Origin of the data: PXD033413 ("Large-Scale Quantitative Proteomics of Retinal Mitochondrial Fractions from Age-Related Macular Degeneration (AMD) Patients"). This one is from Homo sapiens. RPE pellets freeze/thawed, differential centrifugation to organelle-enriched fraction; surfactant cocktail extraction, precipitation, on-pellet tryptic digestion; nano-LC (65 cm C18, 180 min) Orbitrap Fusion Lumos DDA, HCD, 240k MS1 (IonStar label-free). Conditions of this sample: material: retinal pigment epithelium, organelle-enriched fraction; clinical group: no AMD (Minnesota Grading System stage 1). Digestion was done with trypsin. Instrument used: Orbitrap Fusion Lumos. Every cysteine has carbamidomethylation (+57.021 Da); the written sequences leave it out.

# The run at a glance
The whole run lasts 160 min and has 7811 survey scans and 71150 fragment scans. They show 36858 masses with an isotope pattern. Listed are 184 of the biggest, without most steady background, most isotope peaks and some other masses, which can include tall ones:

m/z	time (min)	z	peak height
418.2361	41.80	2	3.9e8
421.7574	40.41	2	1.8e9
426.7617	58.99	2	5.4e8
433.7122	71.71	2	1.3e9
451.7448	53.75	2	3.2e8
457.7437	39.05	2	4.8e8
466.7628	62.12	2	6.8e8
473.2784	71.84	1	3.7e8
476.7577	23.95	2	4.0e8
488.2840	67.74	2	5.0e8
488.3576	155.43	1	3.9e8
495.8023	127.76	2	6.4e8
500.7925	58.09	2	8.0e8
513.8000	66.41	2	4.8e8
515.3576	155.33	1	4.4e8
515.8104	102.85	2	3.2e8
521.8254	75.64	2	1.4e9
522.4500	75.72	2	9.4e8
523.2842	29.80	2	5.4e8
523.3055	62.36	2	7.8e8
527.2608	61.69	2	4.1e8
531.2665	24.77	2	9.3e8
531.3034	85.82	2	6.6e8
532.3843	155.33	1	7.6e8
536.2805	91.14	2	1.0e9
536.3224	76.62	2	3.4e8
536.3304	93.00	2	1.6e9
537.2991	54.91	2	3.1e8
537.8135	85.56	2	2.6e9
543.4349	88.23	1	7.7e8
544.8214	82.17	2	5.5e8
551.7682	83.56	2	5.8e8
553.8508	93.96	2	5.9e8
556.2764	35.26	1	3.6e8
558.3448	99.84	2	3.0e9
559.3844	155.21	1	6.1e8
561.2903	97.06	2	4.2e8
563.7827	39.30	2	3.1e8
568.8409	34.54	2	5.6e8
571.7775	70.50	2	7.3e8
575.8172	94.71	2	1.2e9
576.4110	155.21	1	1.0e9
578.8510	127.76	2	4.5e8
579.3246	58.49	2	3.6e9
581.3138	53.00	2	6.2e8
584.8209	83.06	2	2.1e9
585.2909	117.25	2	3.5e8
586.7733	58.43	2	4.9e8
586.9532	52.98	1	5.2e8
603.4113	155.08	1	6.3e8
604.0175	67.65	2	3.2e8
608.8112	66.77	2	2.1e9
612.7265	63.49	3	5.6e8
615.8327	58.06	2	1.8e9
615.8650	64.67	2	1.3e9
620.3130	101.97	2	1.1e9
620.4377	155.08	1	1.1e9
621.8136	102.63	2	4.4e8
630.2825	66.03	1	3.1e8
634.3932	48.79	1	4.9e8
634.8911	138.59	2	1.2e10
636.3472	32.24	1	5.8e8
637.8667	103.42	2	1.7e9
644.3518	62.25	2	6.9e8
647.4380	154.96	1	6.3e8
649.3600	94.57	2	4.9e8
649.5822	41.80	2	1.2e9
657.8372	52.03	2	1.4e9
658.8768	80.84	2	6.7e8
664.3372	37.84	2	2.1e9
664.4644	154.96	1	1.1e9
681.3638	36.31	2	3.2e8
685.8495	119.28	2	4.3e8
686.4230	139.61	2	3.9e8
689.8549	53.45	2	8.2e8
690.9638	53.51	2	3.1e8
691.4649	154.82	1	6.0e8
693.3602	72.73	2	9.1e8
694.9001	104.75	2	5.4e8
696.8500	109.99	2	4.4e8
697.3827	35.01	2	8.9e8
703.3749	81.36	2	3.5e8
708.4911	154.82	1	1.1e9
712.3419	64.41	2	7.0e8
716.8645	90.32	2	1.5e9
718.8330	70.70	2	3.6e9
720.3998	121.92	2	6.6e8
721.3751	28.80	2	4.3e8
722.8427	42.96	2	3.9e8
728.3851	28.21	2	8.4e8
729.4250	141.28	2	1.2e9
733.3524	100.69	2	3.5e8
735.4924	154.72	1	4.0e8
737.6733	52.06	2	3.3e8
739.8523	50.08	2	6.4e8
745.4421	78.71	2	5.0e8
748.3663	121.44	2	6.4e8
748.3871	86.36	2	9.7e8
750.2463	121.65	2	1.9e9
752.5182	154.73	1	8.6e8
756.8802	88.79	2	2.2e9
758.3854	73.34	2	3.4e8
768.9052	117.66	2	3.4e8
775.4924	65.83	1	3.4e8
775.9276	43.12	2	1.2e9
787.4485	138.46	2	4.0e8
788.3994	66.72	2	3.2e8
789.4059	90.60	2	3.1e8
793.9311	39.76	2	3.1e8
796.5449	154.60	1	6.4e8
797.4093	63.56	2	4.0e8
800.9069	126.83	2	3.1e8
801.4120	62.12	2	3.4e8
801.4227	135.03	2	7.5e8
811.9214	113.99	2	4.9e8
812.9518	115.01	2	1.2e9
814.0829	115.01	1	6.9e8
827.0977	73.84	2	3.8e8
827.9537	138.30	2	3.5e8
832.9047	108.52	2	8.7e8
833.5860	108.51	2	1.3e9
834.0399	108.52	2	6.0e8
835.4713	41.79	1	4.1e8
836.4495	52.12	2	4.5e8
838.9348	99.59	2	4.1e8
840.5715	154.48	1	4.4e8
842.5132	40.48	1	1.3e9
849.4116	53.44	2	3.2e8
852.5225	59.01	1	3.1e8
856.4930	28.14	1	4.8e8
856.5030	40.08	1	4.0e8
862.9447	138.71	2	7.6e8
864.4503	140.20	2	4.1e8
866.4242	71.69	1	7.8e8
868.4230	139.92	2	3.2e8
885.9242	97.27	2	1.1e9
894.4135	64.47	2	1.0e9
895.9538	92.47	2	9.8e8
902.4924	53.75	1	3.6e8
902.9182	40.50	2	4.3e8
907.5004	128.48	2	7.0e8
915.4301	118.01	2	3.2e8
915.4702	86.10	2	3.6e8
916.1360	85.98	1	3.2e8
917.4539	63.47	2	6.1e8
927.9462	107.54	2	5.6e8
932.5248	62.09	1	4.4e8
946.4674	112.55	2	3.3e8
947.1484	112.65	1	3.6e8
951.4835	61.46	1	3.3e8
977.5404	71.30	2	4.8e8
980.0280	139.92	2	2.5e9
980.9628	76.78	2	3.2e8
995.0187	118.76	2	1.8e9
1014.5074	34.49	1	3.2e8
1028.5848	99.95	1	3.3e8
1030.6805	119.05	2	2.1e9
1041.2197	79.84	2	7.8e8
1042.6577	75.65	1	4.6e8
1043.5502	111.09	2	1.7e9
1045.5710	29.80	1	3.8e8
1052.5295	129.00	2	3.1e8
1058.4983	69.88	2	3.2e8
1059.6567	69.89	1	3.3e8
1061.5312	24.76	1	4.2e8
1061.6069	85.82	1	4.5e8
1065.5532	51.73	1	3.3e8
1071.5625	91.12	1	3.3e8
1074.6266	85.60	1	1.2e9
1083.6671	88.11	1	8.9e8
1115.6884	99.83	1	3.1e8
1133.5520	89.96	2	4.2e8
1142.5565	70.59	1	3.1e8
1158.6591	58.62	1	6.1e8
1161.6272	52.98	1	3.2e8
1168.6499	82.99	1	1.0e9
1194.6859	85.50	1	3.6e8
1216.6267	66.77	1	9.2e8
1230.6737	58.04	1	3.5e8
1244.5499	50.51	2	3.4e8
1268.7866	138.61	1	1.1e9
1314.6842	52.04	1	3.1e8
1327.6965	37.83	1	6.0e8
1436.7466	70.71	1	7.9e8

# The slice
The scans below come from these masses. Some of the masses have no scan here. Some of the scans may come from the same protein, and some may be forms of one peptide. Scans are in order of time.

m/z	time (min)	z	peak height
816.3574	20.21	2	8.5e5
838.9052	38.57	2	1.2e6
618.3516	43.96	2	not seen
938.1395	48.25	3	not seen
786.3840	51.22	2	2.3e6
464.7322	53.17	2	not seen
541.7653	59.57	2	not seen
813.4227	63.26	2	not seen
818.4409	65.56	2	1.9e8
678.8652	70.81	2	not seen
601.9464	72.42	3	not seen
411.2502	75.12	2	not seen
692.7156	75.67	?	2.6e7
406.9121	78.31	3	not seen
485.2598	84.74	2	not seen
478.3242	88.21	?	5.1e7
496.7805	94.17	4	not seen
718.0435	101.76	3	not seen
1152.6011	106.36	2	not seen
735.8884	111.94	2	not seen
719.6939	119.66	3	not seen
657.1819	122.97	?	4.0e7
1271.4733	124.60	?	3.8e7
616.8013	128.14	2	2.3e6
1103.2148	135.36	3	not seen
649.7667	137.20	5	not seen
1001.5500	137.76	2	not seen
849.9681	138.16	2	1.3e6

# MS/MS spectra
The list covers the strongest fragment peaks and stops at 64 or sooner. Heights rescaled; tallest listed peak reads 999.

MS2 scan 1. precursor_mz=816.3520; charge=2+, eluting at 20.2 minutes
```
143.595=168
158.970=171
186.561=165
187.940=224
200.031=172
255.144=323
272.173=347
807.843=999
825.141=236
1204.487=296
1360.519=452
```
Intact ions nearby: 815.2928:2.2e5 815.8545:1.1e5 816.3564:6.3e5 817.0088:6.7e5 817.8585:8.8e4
Peptide call: RAEAPQGCSCENPR (prob. 60%)
Peak annotations: 255.144 = y2-NH3, 272.173 = y2, 807.843 = parent-NH3^2+, 1204.487 = y10, 1360.519 = b12

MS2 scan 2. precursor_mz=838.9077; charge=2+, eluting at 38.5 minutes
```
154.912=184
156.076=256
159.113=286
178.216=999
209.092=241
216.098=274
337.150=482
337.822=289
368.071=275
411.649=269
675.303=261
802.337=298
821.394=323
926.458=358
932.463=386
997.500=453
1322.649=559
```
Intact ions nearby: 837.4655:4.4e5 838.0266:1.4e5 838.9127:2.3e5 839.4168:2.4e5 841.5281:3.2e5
Peptide call: EPQPEVAAAEEEKLH (prob. 90%)
Peak annotations: 156.076 = y1, 209.092 = b2-H2O, 337.150 = b3-H2O, 926.458 = y8, 997.500 = y9, 1322.649 = y12

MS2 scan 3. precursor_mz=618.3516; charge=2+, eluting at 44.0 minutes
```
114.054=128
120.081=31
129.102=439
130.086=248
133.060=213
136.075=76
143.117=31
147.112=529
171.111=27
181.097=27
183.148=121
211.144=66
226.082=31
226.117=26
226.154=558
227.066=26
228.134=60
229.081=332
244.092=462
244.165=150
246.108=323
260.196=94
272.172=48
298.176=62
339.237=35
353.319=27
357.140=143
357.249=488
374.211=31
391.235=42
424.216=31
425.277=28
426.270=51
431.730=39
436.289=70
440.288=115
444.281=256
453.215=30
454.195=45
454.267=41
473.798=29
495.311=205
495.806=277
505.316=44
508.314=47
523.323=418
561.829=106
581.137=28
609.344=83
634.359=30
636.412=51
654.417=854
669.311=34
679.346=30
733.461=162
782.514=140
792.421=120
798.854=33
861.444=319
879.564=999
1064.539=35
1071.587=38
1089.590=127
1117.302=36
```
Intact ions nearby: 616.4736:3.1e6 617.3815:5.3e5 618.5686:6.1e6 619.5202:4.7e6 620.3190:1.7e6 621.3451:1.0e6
Peptide call: [Acetyl]-ADQPKPISPLK (prob. 99%)
Peak annotations: 114.054 = b1, 129.102 = y1-H2O, 130.086 = y1-NH3, 147.112 = y1, 183.148 = PI-CO internal, 211.144 = PI internal, 226.117 = QP internal, 226.154 = PK internal, 229.081 = b2, 244.092 = DQ internal, 260.196 = y2, 298.176 = PIS internal, 339.237 = y3-H2O, 357.140 = b3, 357.249 = y3, 426.270 = y4-H2O, 436.289 = PKPI internal, 440.288 = y8^2+, 444.281 = y4, 454.195 = b4, 495.311 = y9-H2O^2+, 495.806 = y9-NH3^2+, 508.314 = PISPL internal, 523.323 = PKPIS internal, 561.829 = y10^2+, 609.344 = parent-H2O^2+, 636.412 = y6-H2O, 654.417 = y6, 679.346 = b6, 782.514 = y7, 792.421 = b7, 861.444 = b8-H2O, 879.564 = y8, 1071.587 = b10-H2O, 1089.590 = b10

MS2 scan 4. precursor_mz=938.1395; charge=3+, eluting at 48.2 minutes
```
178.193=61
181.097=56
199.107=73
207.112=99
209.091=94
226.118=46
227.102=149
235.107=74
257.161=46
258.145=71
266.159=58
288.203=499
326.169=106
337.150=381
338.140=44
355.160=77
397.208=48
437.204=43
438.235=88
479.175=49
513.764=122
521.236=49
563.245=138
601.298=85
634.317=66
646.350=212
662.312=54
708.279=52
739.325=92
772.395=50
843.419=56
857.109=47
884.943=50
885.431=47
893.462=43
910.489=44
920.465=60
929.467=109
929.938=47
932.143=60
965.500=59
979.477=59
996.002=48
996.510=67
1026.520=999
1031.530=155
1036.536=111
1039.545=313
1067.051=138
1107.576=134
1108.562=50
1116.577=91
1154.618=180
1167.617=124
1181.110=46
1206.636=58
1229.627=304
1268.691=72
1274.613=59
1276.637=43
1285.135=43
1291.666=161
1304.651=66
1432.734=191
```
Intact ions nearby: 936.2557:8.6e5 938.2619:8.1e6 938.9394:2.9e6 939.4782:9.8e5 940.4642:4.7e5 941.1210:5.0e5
Peptide call: EPQPEVAAAEEEKLHKPPADSGVDLR (prob. 99%)
Peak annotations: 199.107 = a2, 209.091 = b2-H2O, 226.118 = PQ internal, 227.102 = b2, 258.145 = EK internal, 266.159 = HK internal, 288.203 = y2, 326.169 = PEV internal, 337.150 = b3-H2O, 355.160 = b3, 397.208 = PEVA internal, 513.764 = y10^2+, 563.245 = b5-H2O, 646.350 = y6, 662.312 = b6-H2O, 884.943 = b16-H2O^2+, 885.431 = b16-NH3^2+, 929.467 = y9, 932.143 = parent-H2O^3+, 996.002 = y18^2+, 996.510 = y18^2+ iso1, 1026.520 = y10, 1031.530 = y19^2+, 1067.051 = y20^2+, 1107.576 = y21-H2O^2+, 1116.577 = y21^2+, 1154.618 = y11, 1181.110 = y22^2+, 1229.627 = y23^2+, 1285.135 = y24-NH3^2+, 1291.666 = y12
Further peaks fit a co-eluting peptide: AYEDQTKPVLEYYQK (2+, m/z 937.96): 235.107 = b2, 438.235 = y3, 479.175 = b4, 601.298 = y4, 708.279 = b6, 843.419 = y6, 1039.545 = y8, 1268.691 = y10

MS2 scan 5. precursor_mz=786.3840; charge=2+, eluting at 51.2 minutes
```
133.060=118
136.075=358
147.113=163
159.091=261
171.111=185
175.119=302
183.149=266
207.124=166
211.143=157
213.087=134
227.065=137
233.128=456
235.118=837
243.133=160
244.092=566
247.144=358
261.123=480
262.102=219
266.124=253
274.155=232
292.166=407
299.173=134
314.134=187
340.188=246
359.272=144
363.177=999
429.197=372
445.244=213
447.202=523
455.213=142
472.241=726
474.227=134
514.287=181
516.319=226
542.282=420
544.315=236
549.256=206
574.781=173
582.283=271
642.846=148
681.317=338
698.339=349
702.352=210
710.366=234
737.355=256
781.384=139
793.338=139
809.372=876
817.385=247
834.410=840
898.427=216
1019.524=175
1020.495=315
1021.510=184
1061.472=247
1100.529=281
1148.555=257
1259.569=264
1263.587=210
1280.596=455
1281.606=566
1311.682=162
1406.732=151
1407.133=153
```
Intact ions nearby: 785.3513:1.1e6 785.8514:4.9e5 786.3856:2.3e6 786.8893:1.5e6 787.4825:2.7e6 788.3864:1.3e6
Peptide call: KYPYWPHQPIEN (prob. 99%)
Peak annotations: 133.060 = y1, 136.075 = imm. Y, 159.091 = imm. W, 244.092 = y2-H2O, 262.102 = y2, 274.155 = b2-H2O, 292.166 = b2, 340.188 = PIE internal, 363.177 = PHQ internal, 447.202 = PYW internal, 455.213 = y4-NH3, 472.241 = y4, 549.256 = WPHQ internal, 582.283 = y5-H2O, 681.317 = PYWPH internal, 702.352 = PHQPIE internal, 737.355 = y6, 809.372 = PYWPHQ internal, 817.385 = y7-NH3, 834.410 = y7, 1020.495 = y8, 1100.529 = b8, 1263.587 = y10-NH3, 1280.596 = y10, 1281.606 = y10 iso1

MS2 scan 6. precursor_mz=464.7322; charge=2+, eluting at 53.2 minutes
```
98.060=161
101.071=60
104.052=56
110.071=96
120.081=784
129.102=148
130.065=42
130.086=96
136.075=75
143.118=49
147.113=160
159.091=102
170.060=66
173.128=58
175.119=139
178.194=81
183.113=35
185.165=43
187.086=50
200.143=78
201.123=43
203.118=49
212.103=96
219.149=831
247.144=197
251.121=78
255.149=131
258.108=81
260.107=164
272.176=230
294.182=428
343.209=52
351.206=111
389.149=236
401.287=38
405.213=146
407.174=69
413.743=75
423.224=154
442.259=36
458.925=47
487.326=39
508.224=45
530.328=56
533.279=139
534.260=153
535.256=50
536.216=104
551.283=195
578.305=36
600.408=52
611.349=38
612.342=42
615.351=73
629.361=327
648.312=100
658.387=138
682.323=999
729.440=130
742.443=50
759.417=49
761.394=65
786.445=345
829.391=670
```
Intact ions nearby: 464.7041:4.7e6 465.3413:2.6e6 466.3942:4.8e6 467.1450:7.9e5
Peptide call: VFMQEFK (prob. 99%)
Peak annotations: 101.071 = imm. Q, 104.052 = imm. M, 120.081 = imm. F, 129.102 = y1-H2O, 130.086 = y1-NH3, 147.113 = y1, 219.149 = a2, 247.144 = b2, 258.108 = QE internal, 260.107 = MQ internal, 294.182 = y2, 389.149 = MQE internal, 405.213 = y3-H2O, 407.174 = FMQ internal, 423.224 = y3, 534.260 = y4-NH3, 536.216 = FMQE internal, 551.283 = y4, 682.323 = y5, 829.391 = y6

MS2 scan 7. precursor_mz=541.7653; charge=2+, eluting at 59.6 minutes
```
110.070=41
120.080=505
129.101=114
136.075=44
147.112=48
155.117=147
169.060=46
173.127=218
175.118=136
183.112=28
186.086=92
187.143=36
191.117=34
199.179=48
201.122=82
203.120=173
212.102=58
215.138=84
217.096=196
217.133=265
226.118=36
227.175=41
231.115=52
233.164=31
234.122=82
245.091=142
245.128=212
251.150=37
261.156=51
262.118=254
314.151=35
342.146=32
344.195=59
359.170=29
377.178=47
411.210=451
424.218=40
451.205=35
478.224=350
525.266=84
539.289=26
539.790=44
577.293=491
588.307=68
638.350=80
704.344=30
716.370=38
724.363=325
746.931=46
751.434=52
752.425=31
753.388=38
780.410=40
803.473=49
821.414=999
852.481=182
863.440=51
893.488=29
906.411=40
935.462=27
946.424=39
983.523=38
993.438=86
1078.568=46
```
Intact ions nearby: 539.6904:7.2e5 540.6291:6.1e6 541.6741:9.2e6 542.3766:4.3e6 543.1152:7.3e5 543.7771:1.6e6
Peptide call: FNPFVTSDR (prob. 99%)
Peak annotations: 120.080 = imm. F, 173.127 = VT-CO internal, 175.118 = y1, 183.112 = VT-H2O internal, 201.122 = VT internal, 212.102 = NP internal, 217.133 = PF-CO internal, 234.122 = a2, 245.091 = b2-NH3, 245.128 = PF internal, 262.118 = b2, 342.146 = b3-NH3, 344.195 = PFV internal, 359.170 = b3, 377.178 = y3, 411.210 = y7^2+, 478.224 = y4, 577.293 = y5, 724.363 = y6, 821.414 = y7, 935.462 = y8
Further peaks fit a co-eluting peptide: VMTLITYNK (2+, m/z 541.80): 147.112 = y1, 231.115 = b2, 261.156 = y2, 424.218 = y3, 525.266 = y4, 638.350 = y5, 751.434 = y6, 852.481 = y7, 983.523 = y8

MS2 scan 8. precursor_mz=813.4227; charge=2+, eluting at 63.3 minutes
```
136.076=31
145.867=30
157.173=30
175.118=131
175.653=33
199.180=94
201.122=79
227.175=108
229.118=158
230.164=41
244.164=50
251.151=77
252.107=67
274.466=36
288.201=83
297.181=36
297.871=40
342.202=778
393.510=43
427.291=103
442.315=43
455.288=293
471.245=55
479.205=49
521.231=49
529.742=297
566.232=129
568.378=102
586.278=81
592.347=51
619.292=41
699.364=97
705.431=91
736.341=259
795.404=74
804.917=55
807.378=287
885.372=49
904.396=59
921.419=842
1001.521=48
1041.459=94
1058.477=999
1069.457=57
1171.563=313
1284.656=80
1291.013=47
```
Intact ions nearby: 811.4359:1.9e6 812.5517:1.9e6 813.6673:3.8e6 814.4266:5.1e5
Peptide call: LDILIHNAGISSCGR (prob. 99%)
Peak annotations: 175.118 = y1, 199.180 = IL-CO internal, 201.122 = a2, 227.175 = IL internal, 229.118 = b2, 251.151 = IH internal, 252.107 = HN internal, 342.202 = b3, 427.291 = a4, 455.288 = b4, 479.205 = y4, 521.231 = y10-NH3^2+, 529.742 = y10^2+, 566.232 = y5, 568.378 = b5, 586.278 = y11^2+, 699.364 = y13^2+, 705.431 = b6, 736.341 = y7, 804.917 = parent-NH3^2+, 807.378 = y8, 904.396 = y9-NH3, 921.419 = y9, 1041.459 = y10-NH3, 1058.477 = y10, 1171.563 = y11, 1284.656 = y12

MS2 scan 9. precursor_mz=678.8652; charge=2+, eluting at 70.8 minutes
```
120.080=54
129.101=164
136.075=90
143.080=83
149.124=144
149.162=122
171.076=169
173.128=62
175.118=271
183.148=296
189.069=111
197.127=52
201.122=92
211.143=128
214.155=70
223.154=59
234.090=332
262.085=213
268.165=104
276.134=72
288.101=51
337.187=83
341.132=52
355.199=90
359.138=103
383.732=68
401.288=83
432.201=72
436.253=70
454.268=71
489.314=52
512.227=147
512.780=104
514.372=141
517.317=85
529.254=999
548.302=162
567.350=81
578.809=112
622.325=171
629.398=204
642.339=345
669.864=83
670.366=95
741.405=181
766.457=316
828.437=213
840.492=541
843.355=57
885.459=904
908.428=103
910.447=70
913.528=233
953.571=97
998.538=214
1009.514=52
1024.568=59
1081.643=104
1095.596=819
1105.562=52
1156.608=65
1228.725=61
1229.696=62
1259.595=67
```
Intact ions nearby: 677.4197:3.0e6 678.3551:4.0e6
Peptide call: LSDQFHDILIR (prob. 99%)
Peak annotations: 120.080 = imm. F, 173.128 = a2, 175.118 = y1, 201.122 = b2, 383.732 = y6^2+, 401.288 = y3, 512.780 = y8-NH3^2+, 514.372 = y4, 578.809 = y9^2+, 622.325 = y10^2+, 629.398 = y5, 669.864 = parent-H2O^2+, 670.366 = parent-H2O^2+ iso1, 766.457 = y6, 843.355 = b7, 913.528 = y7, 1156.608 = y9

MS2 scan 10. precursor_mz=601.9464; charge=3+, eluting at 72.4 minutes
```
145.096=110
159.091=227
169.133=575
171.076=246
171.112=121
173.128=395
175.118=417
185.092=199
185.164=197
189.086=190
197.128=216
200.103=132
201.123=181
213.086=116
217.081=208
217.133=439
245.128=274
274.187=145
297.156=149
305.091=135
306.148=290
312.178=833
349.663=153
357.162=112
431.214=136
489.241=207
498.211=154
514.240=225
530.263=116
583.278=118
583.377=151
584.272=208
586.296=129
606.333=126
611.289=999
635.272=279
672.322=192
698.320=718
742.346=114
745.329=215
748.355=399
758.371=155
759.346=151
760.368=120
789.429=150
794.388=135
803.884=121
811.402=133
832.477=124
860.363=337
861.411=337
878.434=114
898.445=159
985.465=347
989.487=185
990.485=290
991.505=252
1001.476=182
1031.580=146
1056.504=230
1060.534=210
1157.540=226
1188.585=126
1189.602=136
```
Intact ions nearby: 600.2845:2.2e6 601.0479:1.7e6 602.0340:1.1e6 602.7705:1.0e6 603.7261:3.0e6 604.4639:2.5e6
Peptide call: TDPFWTASSLSPSDHR (prob. 99%)
Peak annotations: 159.091 = imm. W, 175.118 = y1, 189.086 = a2, 217.081 = b2, 306.148 = y5^2+, 312.178 = y2, 349.663 = y6^2+, 514.240 = y4, 611.289 = y5, 672.322 = y12^2+, 698.320 = y6, 794.388 = y14^2+, 811.402 = y7, 898.445 = y8, 985.465 = y9, 1056.504 = y10, 1157.540 = y11

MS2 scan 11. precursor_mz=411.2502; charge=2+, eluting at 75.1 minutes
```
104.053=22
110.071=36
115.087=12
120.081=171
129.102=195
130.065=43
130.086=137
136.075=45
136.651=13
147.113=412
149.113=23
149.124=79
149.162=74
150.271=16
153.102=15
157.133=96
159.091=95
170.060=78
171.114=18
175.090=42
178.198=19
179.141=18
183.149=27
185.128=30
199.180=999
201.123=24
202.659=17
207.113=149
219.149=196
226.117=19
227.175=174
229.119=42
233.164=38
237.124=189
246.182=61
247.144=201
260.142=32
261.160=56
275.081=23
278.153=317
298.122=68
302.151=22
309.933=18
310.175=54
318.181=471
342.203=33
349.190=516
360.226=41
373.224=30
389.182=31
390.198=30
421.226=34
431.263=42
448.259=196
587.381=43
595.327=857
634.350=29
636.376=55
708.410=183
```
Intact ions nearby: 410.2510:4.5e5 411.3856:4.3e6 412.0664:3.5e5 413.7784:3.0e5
Peptide call: LIFVAMK (prob. 99%)
Peak annotations: 104.053 = imm. M, 120.081 = imm. F, 129.102 = y1-H2O, 130.086 = y1-NH3, 147.113 = y1, 171.114 = VA internal, 199.180 = a2, 219.149 = FV-CO internal, 227.175 = b2, 233.164 = IF-CO internal, 247.144 = FV internal, 260.142 = y2-H2O, 261.160 = IF internal, 278.153 = y2, 302.151 = VAM internal, 318.181 = FVA internal, 349.190 = y3, 360.226 = IFV internal, 431.263 = IFVA internal, 448.259 = y4, 595.327 = y5, 708.410 = y6

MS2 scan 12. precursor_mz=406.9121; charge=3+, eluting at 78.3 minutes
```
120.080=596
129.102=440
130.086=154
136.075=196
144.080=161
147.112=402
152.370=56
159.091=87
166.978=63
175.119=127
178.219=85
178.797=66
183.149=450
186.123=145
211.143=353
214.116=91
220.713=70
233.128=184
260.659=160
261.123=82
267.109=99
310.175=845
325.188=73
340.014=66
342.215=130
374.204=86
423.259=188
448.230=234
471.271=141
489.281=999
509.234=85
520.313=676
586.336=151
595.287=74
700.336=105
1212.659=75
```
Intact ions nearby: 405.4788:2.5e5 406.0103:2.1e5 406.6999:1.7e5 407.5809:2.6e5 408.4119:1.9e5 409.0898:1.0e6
Peptide call: NVKFPLPIYK (prob. 99%)
Peak annotations: 120.080 = imm. F, 129.102 = y1-H2O, 130.086 = y1-NH3, 136.075 = imm. Y, 147.112 = y1, 183.149 = PL-CO internal, 186.123 = a2, 211.143 = PL internal, 214.116 = b2, 260.659 = y4^2+, 310.175 = y2, 325.188 = b3-NH3, 342.215 = b3, 374.204 = PIY internal, 423.259 = y3, 471.271 = b4-H2O, 489.281 = b4, 520.313 = y4, 586.336 = b5

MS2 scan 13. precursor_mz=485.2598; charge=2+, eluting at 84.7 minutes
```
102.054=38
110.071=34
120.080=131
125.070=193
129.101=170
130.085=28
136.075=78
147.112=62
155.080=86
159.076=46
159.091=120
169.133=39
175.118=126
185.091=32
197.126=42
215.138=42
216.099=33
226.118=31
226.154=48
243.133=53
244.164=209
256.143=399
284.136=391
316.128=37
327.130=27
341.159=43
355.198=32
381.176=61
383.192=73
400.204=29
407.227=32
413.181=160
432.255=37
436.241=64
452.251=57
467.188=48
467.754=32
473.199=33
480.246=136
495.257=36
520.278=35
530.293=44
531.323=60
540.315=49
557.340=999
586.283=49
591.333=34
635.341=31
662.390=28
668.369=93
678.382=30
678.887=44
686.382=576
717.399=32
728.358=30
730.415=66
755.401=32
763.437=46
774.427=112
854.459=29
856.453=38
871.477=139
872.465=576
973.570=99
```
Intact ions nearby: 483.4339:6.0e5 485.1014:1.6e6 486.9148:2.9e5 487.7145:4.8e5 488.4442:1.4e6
Peptide call: PWEPATLR (prob. 95%)
Peak annotations: 102.054 = imm. E, 159.091 = imm. W, 175.118 = y1, 197.126 = TL-H2O internal, 215.138 = TL internal, 256.143 = a2, 284.136 = b2, 316.128 = WE internal, 413.181 = b3, 540.315 = y5-NH3, 557.340 = y5, 668.369 = y6-H2O, 686.382 = y6, 854.459 = y7-H2O, 872.465 = y7

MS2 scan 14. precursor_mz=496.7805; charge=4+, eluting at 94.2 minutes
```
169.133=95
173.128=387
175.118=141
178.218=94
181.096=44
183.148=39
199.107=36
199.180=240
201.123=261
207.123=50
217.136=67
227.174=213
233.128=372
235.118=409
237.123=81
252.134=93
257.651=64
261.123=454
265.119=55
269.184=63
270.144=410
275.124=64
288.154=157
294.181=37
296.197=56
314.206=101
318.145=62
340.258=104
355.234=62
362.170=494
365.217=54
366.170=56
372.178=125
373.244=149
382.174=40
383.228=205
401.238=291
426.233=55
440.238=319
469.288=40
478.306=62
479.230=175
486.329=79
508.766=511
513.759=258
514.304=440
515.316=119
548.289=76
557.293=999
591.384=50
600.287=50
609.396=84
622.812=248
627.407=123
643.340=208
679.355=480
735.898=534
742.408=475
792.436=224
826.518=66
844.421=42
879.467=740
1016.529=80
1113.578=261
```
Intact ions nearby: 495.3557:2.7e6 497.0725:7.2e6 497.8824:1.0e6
Peptide call: LSSLIILMPHHVEPLER (prob. 99%)
Peak annotations: 173.128 = a2, 175.118 = y1, 199.180 = LI-CO internal, 201.123 = b2, 207.123 = PH-CO internal, 227.174 = LI internal, 235.118 = PH internal, 257.651 = y4^2+, 270.144 = b3-H2O, 275.124 = HH internal, 288.154 = b3, 296.197 = SLI-H2O internal, 314.206 = SLI internal, 340.258 = LII internal, 372.178 = PHH internal, 373.244 = a4, 383.228 = b4-H2O, 401.238 = b4, 440.238 = y7^2+, 508.766 = y8^2+, 548.289 = y9-H2O^2+, 557.293 = y9^2+, 600.287 = PHHVE internal, 609.396 = b6-H2O, 622.812 = y10^2+, 627.407 = b6, 643.340 = y5, 679.355 = y11^2+, 742.408 = y6, 792.436 = y13^2+, 879.467 = y7, 1016.529 = y8, 1113.578 = y9

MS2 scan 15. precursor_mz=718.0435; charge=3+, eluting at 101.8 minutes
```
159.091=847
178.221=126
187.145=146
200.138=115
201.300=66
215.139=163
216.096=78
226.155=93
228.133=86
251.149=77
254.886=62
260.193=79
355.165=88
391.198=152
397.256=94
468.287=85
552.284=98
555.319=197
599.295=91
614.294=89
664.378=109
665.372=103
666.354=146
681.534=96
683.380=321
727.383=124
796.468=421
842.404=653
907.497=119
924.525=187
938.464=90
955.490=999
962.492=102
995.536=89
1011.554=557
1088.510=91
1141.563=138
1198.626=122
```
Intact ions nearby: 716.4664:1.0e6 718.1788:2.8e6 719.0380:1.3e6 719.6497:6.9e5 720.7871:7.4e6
Peptide call: KPQEMIDIWSQLQSAHLK (prob. 99%)
Peak annotations: 159.091 = imm. W, 216.096 = SQ internal, 226.155 = b2, 251.149 = HL internal, 260.193 = y2, 397.256 = y3, 468.287 = y4, 555.319 = y5, 614.294 = b5, 665.372 = y6-H2O, 666.354 = y6-NH3, 683.380 = y6, 727.383 = b6, 796.468 = y7, 842.404 = b7, 907.497 = y8-NH3, 924.525 = y8, 938.464 = b8-NH3, 955.490 = b8, 1011.554 = y9, 1141.563 = b9

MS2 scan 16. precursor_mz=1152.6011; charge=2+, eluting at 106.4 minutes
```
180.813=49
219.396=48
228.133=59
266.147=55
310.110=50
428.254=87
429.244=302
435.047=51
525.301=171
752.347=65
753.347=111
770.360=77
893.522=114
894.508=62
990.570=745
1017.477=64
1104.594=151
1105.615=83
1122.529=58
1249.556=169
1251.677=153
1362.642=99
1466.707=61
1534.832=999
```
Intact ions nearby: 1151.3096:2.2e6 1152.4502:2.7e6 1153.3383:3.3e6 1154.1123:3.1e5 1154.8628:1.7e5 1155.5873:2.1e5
Peptide call: LNEQEGVPSVFNPPPSRPLQV (prob. 90%)
Peak annotations: 228.133 = b2, 752.347 = b7-H2O, 753.347 = b7-NH3, 770.360 = b7, 893.522 = y8, 990.570 = y9, 1251.677 = y11, 1534.832 = y14

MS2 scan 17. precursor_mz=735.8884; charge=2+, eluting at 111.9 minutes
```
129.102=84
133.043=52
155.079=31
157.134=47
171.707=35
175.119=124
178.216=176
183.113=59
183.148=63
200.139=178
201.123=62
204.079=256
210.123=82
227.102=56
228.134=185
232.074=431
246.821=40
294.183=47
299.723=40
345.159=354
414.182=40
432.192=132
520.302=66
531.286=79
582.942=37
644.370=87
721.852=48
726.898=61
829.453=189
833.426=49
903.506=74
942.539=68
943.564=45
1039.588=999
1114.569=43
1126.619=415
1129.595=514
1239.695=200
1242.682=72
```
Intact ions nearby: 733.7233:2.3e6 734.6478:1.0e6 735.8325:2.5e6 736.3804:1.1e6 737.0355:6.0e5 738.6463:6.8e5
Peptide call: CALSPLGQLLQDR (prob. 99%)
Peak annotations: 133.043 = a1, 175.119 = y1, 183.113 = LS-H2O internal, 201.123 = LS internal, 204.079 = a2, 232.074 = b2, 345.159 = b3, 414.182 = b4-H2O, 432.192 = b4, 520.302 = y9^2+, 531.286 = y4, 644.370 = y5, 829.453 = y7, 942.539 = y8, 1039.588 = y9, 1126.619 = y10, 1239.695 = y11

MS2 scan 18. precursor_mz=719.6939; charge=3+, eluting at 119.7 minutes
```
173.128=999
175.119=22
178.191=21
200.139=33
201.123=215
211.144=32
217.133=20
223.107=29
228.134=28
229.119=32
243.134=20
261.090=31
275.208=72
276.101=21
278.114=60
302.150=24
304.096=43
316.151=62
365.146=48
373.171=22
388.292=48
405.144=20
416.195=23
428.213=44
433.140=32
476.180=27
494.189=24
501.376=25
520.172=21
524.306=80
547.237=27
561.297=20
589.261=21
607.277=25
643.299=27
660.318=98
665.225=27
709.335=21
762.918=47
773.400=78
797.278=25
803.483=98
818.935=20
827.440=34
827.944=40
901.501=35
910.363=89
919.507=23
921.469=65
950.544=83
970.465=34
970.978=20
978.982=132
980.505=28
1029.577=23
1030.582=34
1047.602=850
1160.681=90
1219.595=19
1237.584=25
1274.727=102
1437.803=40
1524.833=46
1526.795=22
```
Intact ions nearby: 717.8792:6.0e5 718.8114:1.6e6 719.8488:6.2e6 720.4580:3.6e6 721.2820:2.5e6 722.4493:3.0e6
Peptide call: SLDGMESYNLPFGMNIIKK (prob. 99%)
Peak annotations: 173.128 = a2, 200.139 = NL-CO internal, 201.123 = b2, 211.144 = LP internal, 228.134 = NL internal, 229.119 = LD internal, 261.090 = ME internal, 275.208 = y2, 278.114 = YN internal, 302.150 = PFG internal, 304.096 = DGM internal, 316.151 = b3, 365.146 = SYN internal, 373.171 = b4, 388.292 = y3, 405.144 = GMES internal, 416.195 = GMNI internal, 433.140 = DGME internal, 494.189 = ESYN internal, 501.376 = y4, 524.306 = y9^2+, 547.237 = PFGMN internal, 660.318 = PFGMNI internal, 762.918 = y13^2+, 803.483 = y7, 827.440 = y14^2+, 827.944 = y14^2+ iso1, 921.469 = y16^2+, 950.544 = y8, 970.465 = y17-NH3^2+, 978.982 = y17^2+, 1030.582 = y9-NH3, 1047.602 = y9, 1160.681 = y10, 1274.727 = y11, 1437.803 = y12, 1524.833 = y13

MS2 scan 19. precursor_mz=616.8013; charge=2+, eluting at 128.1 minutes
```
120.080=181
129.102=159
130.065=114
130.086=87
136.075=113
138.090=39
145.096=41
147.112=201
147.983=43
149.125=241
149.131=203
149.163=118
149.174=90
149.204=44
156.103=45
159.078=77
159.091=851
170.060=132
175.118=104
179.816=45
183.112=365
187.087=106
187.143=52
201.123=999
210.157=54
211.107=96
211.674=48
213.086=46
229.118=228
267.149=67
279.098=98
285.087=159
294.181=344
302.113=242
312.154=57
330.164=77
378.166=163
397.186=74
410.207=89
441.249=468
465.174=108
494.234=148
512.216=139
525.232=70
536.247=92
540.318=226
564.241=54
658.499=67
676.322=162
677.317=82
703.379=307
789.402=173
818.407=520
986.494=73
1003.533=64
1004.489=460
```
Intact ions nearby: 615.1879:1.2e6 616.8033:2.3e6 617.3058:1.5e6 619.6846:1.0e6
Peptide call: EVWDYVFFK (prob. 99%)
Peak annotations: 120.080 = imm. F, 129.102 = y1-H2O, 130.086 = y1-NH3, 136.075 = imm. Y, 147.112 = y1, 159.091 = imm. W, 201.123 = a2, 211.107 = b2-H2O, 229.118 = b2, 279.098 = DY internal, 294.181 = y2, 302.113 = WD internal, 378.166 = DYV internal, 397.186 = b3-H2O, 410.207 = YVF internal, 441.249 = y3, 465.174 = WDY internal, 494.234 = y7-NH3^2+, 512.216 = b4-H2O, 525.232 = DYVF internal, 540.318 = y4, 564.241 = VWDY internal, 703.379 = y5, 818.407 = y6, 1004.489 = y7

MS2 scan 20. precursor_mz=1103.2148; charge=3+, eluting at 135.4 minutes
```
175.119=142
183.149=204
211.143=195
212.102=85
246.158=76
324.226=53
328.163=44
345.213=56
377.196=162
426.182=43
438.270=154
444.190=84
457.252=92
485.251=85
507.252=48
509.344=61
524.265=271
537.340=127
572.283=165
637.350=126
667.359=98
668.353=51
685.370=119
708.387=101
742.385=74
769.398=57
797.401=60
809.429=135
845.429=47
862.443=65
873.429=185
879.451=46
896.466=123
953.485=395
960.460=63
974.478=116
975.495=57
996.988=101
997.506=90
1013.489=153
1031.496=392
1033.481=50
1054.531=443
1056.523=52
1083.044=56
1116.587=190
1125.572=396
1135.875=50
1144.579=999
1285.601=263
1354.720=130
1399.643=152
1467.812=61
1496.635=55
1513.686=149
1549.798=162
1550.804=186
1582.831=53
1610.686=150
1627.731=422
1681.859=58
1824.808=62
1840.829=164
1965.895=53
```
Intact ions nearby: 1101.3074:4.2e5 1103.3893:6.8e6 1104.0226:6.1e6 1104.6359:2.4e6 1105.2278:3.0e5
Peptide call: AIYHSLGMTGIPIINVNNNCATGSTALFMAR (prob. 99%)
Peak annotations: 175.119 = y1, 183.149 = IP-CO internal, 211.143 = IP internal, 246.158 = y2, 324.226 = IPI internal, 328.163 = NVN internal, 377.196 = y3, 438.270 = PIIN internal, 457.252 = a4, 485.251 = b4, 507.252 = b10-H2O^2+, 524.265 = y4, 537.340 = PIINV internal, 572.283 = b5, 637.350 = y5, 667.359 = b6-H2O, 685.370 = b6, 708.387 = y6, 742.385 = b7, 809.429 = y7, 845.429 = a8, 873.429 = b8, 896.466 = y8, 953.485 = y9, 974.478 = b9, 1013.489 = b10-H2O, 1031.496 = b10, 1054.531 = y10, 1083.044 = b20-H2O^2+, 1116.587 = a11, 1125.572 = y11, 1144.579 = b11, 1285.601 = y12, 1354.720 = b13, 1399.643 = y13, 1467.812 = b14, 1513.686 = y14, 1627.731 = y15, 1840.829 = y17

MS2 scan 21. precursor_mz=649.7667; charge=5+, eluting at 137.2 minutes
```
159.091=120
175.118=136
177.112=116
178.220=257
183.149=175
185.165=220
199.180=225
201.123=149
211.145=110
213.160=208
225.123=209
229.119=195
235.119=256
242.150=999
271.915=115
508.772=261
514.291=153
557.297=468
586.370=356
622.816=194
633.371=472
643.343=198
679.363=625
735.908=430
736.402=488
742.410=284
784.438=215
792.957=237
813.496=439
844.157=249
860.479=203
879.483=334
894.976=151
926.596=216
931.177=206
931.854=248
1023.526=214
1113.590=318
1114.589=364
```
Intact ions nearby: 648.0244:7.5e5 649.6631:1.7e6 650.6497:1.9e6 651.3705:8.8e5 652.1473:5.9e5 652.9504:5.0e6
Peptide call: LQIVEMPLAHKLSSLIILMPHHVEPLER at M+1 (prob. 90%)
Peak annotations: 175.118 = y1, 183.149 = PL-CO internal, 185.165 = IV-CO internal, 201.123 = LS internal, 211.145 = PL internal, 213.160 = IV internal, 225.123 = b2-NH3, 229.119 = VE internal, 235.119 = PH internal, 242.150 = b2, 508.772 = y8^2+, 514.291 = y4, 557.297 = y9^2+, 622.816 = y10^2+, 643.343 = y5, 679.363 = y11^2+, 735.908 = y12^2+, 742.410 = y6, 844.157 = y22^3+, 879.483 = y7, 1113.590 = y9, 1114.589 = b10-H2O

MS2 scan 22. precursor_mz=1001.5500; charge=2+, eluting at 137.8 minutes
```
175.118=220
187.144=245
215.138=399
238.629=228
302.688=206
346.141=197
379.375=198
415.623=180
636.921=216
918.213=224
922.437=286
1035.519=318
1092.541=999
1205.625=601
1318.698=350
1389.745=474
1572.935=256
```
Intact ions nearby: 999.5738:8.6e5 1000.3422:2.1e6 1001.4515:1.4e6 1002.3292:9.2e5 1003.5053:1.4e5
Peptide call: TITPTVALIGLSGFQAAGER (prob. 90%)
Peak annotations: 175.118 = y1, 187.144 = a2, 215.138 = b2, 922.437 = y9, 1035.519 = y10, 1092.541 = y11, 1205.625 = y12, 1318.698 = y13, 1389.745 = y14

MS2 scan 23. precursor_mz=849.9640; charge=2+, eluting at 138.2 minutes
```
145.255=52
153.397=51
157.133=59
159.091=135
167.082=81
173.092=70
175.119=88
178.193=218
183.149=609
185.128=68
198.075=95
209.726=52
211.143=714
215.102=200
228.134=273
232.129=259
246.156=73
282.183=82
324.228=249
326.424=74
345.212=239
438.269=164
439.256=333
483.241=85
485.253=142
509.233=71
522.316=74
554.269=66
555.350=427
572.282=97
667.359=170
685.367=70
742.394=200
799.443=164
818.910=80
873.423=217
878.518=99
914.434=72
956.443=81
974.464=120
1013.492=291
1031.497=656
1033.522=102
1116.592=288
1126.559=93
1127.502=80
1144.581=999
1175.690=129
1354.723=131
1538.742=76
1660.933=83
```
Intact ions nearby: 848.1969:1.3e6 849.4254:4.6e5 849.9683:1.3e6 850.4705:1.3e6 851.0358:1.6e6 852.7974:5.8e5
Relative to scan 20, the neutral mass is about 1608.71 Da lighter. The peaks in common include that scan's b4, b5, b6, b7, b8, b10, b11 and b13.
Peptide call: AIYHSLGMTGIPIINV (prob. 99%)
Peak annotations: 157.133 = a2, 183.149 = IP-CO internal, 185.128 = b2, 211.143 = IP internal, 215.102 = y2-NH3, 228.134 = IN internal, 232.129 = y2, 324.228 = IPI internal, 345.212 = y3, 438.269 = PIIN internal, 485.253 = b4, 554.269 = b5-H2O, 555.350 = y5, 572.282 = b5, 667.359 = b6-H2O, 685.367 = b6, 742.394 = b7, 873.423 = b8, 1013.492 = b10-H2O, 1031.497 = b10, 1116.592 = a11, 1144.581 = b11, 1354.723 = b13

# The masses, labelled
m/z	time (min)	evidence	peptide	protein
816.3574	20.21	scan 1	RAEAPQGCSCENPR (uncertain)	KLHDC7A, if the peptide is right
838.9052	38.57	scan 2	EPQPEVAAAEEEKLH	SLC16A3
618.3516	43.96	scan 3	[Acetyl]-ADQPKPISPLK	SLC25A20
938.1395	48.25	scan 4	EPQPEVAAAEEEKLHKPPADSGVDLR	SLC16A3
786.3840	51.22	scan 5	KYPYWPHQPIEN	ATP5PD
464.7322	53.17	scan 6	VFMQEFK	ARPC2
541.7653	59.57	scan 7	FNPFVTSDR	RPL26 (or a close relative)
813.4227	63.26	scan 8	LDILIHNAGISSCGR	DHRS13
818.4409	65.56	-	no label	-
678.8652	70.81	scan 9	LSDQFHDILIR	PDCD6
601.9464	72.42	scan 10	TDPFWTASSLSPSDHR	GDPD5
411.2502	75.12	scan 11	LIFVAMK	TMEM38A
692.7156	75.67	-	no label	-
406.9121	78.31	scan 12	NVKFPLPIYK	SLC23A2
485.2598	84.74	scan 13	PWEPATLR	SCP2
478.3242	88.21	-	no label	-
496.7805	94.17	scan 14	LSSLIILMPHHVEPLER	SERPINH1
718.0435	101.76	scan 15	KPQEMIDIWSQLQSAHLK	B3GNT2
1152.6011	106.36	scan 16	LNEQEGVPSVFNPPPSRPLQV	FAF2
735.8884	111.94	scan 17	CALSPLGQLLQDR	SLC16A3
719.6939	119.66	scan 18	SLDGMESYNLPFGMNIIKK	SLC23A2
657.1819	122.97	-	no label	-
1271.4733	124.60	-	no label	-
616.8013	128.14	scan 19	EVWDYVFFK	LARS1
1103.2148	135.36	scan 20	AIYHSLGMTGIPIINVNNNCATGSTALFMAR	SCP2
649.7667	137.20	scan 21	LQIVEMPLAHKLSSLIILMPHHVEPLER at M+1	SERPINH1
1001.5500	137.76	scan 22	TITPTVALIGLSGFQAAGER	SLC23A2
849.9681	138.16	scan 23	AIYHSLGMTGIPIINV	SCP2

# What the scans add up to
- Scans 2, 4 and 17: 3 peptides of Monocarboxylate transporter 4 (SLC16A3, O15427). These scans cover residues 161-173 and 416-441 of its 465 residues.
- Scans 12, 18 and 22: 3 peptides of Solute carrier family 23 member 2 (SLC23A2, Q9UGH3). These scans cover residues 246-265, 289-298 and 594-612 of its 650 residues.
- Scans 13, 20 and 23: 3 peptides of Sterol carrier protein 2 (SCP2, P22307). These scans cover residues 5-12 and 75-105 of its 547 residues.
- Scans 14 and 21: 2 peptides of Serpin H1 (SERPINH1, P50454). These scans cover residues 253-280 of its 418 residues.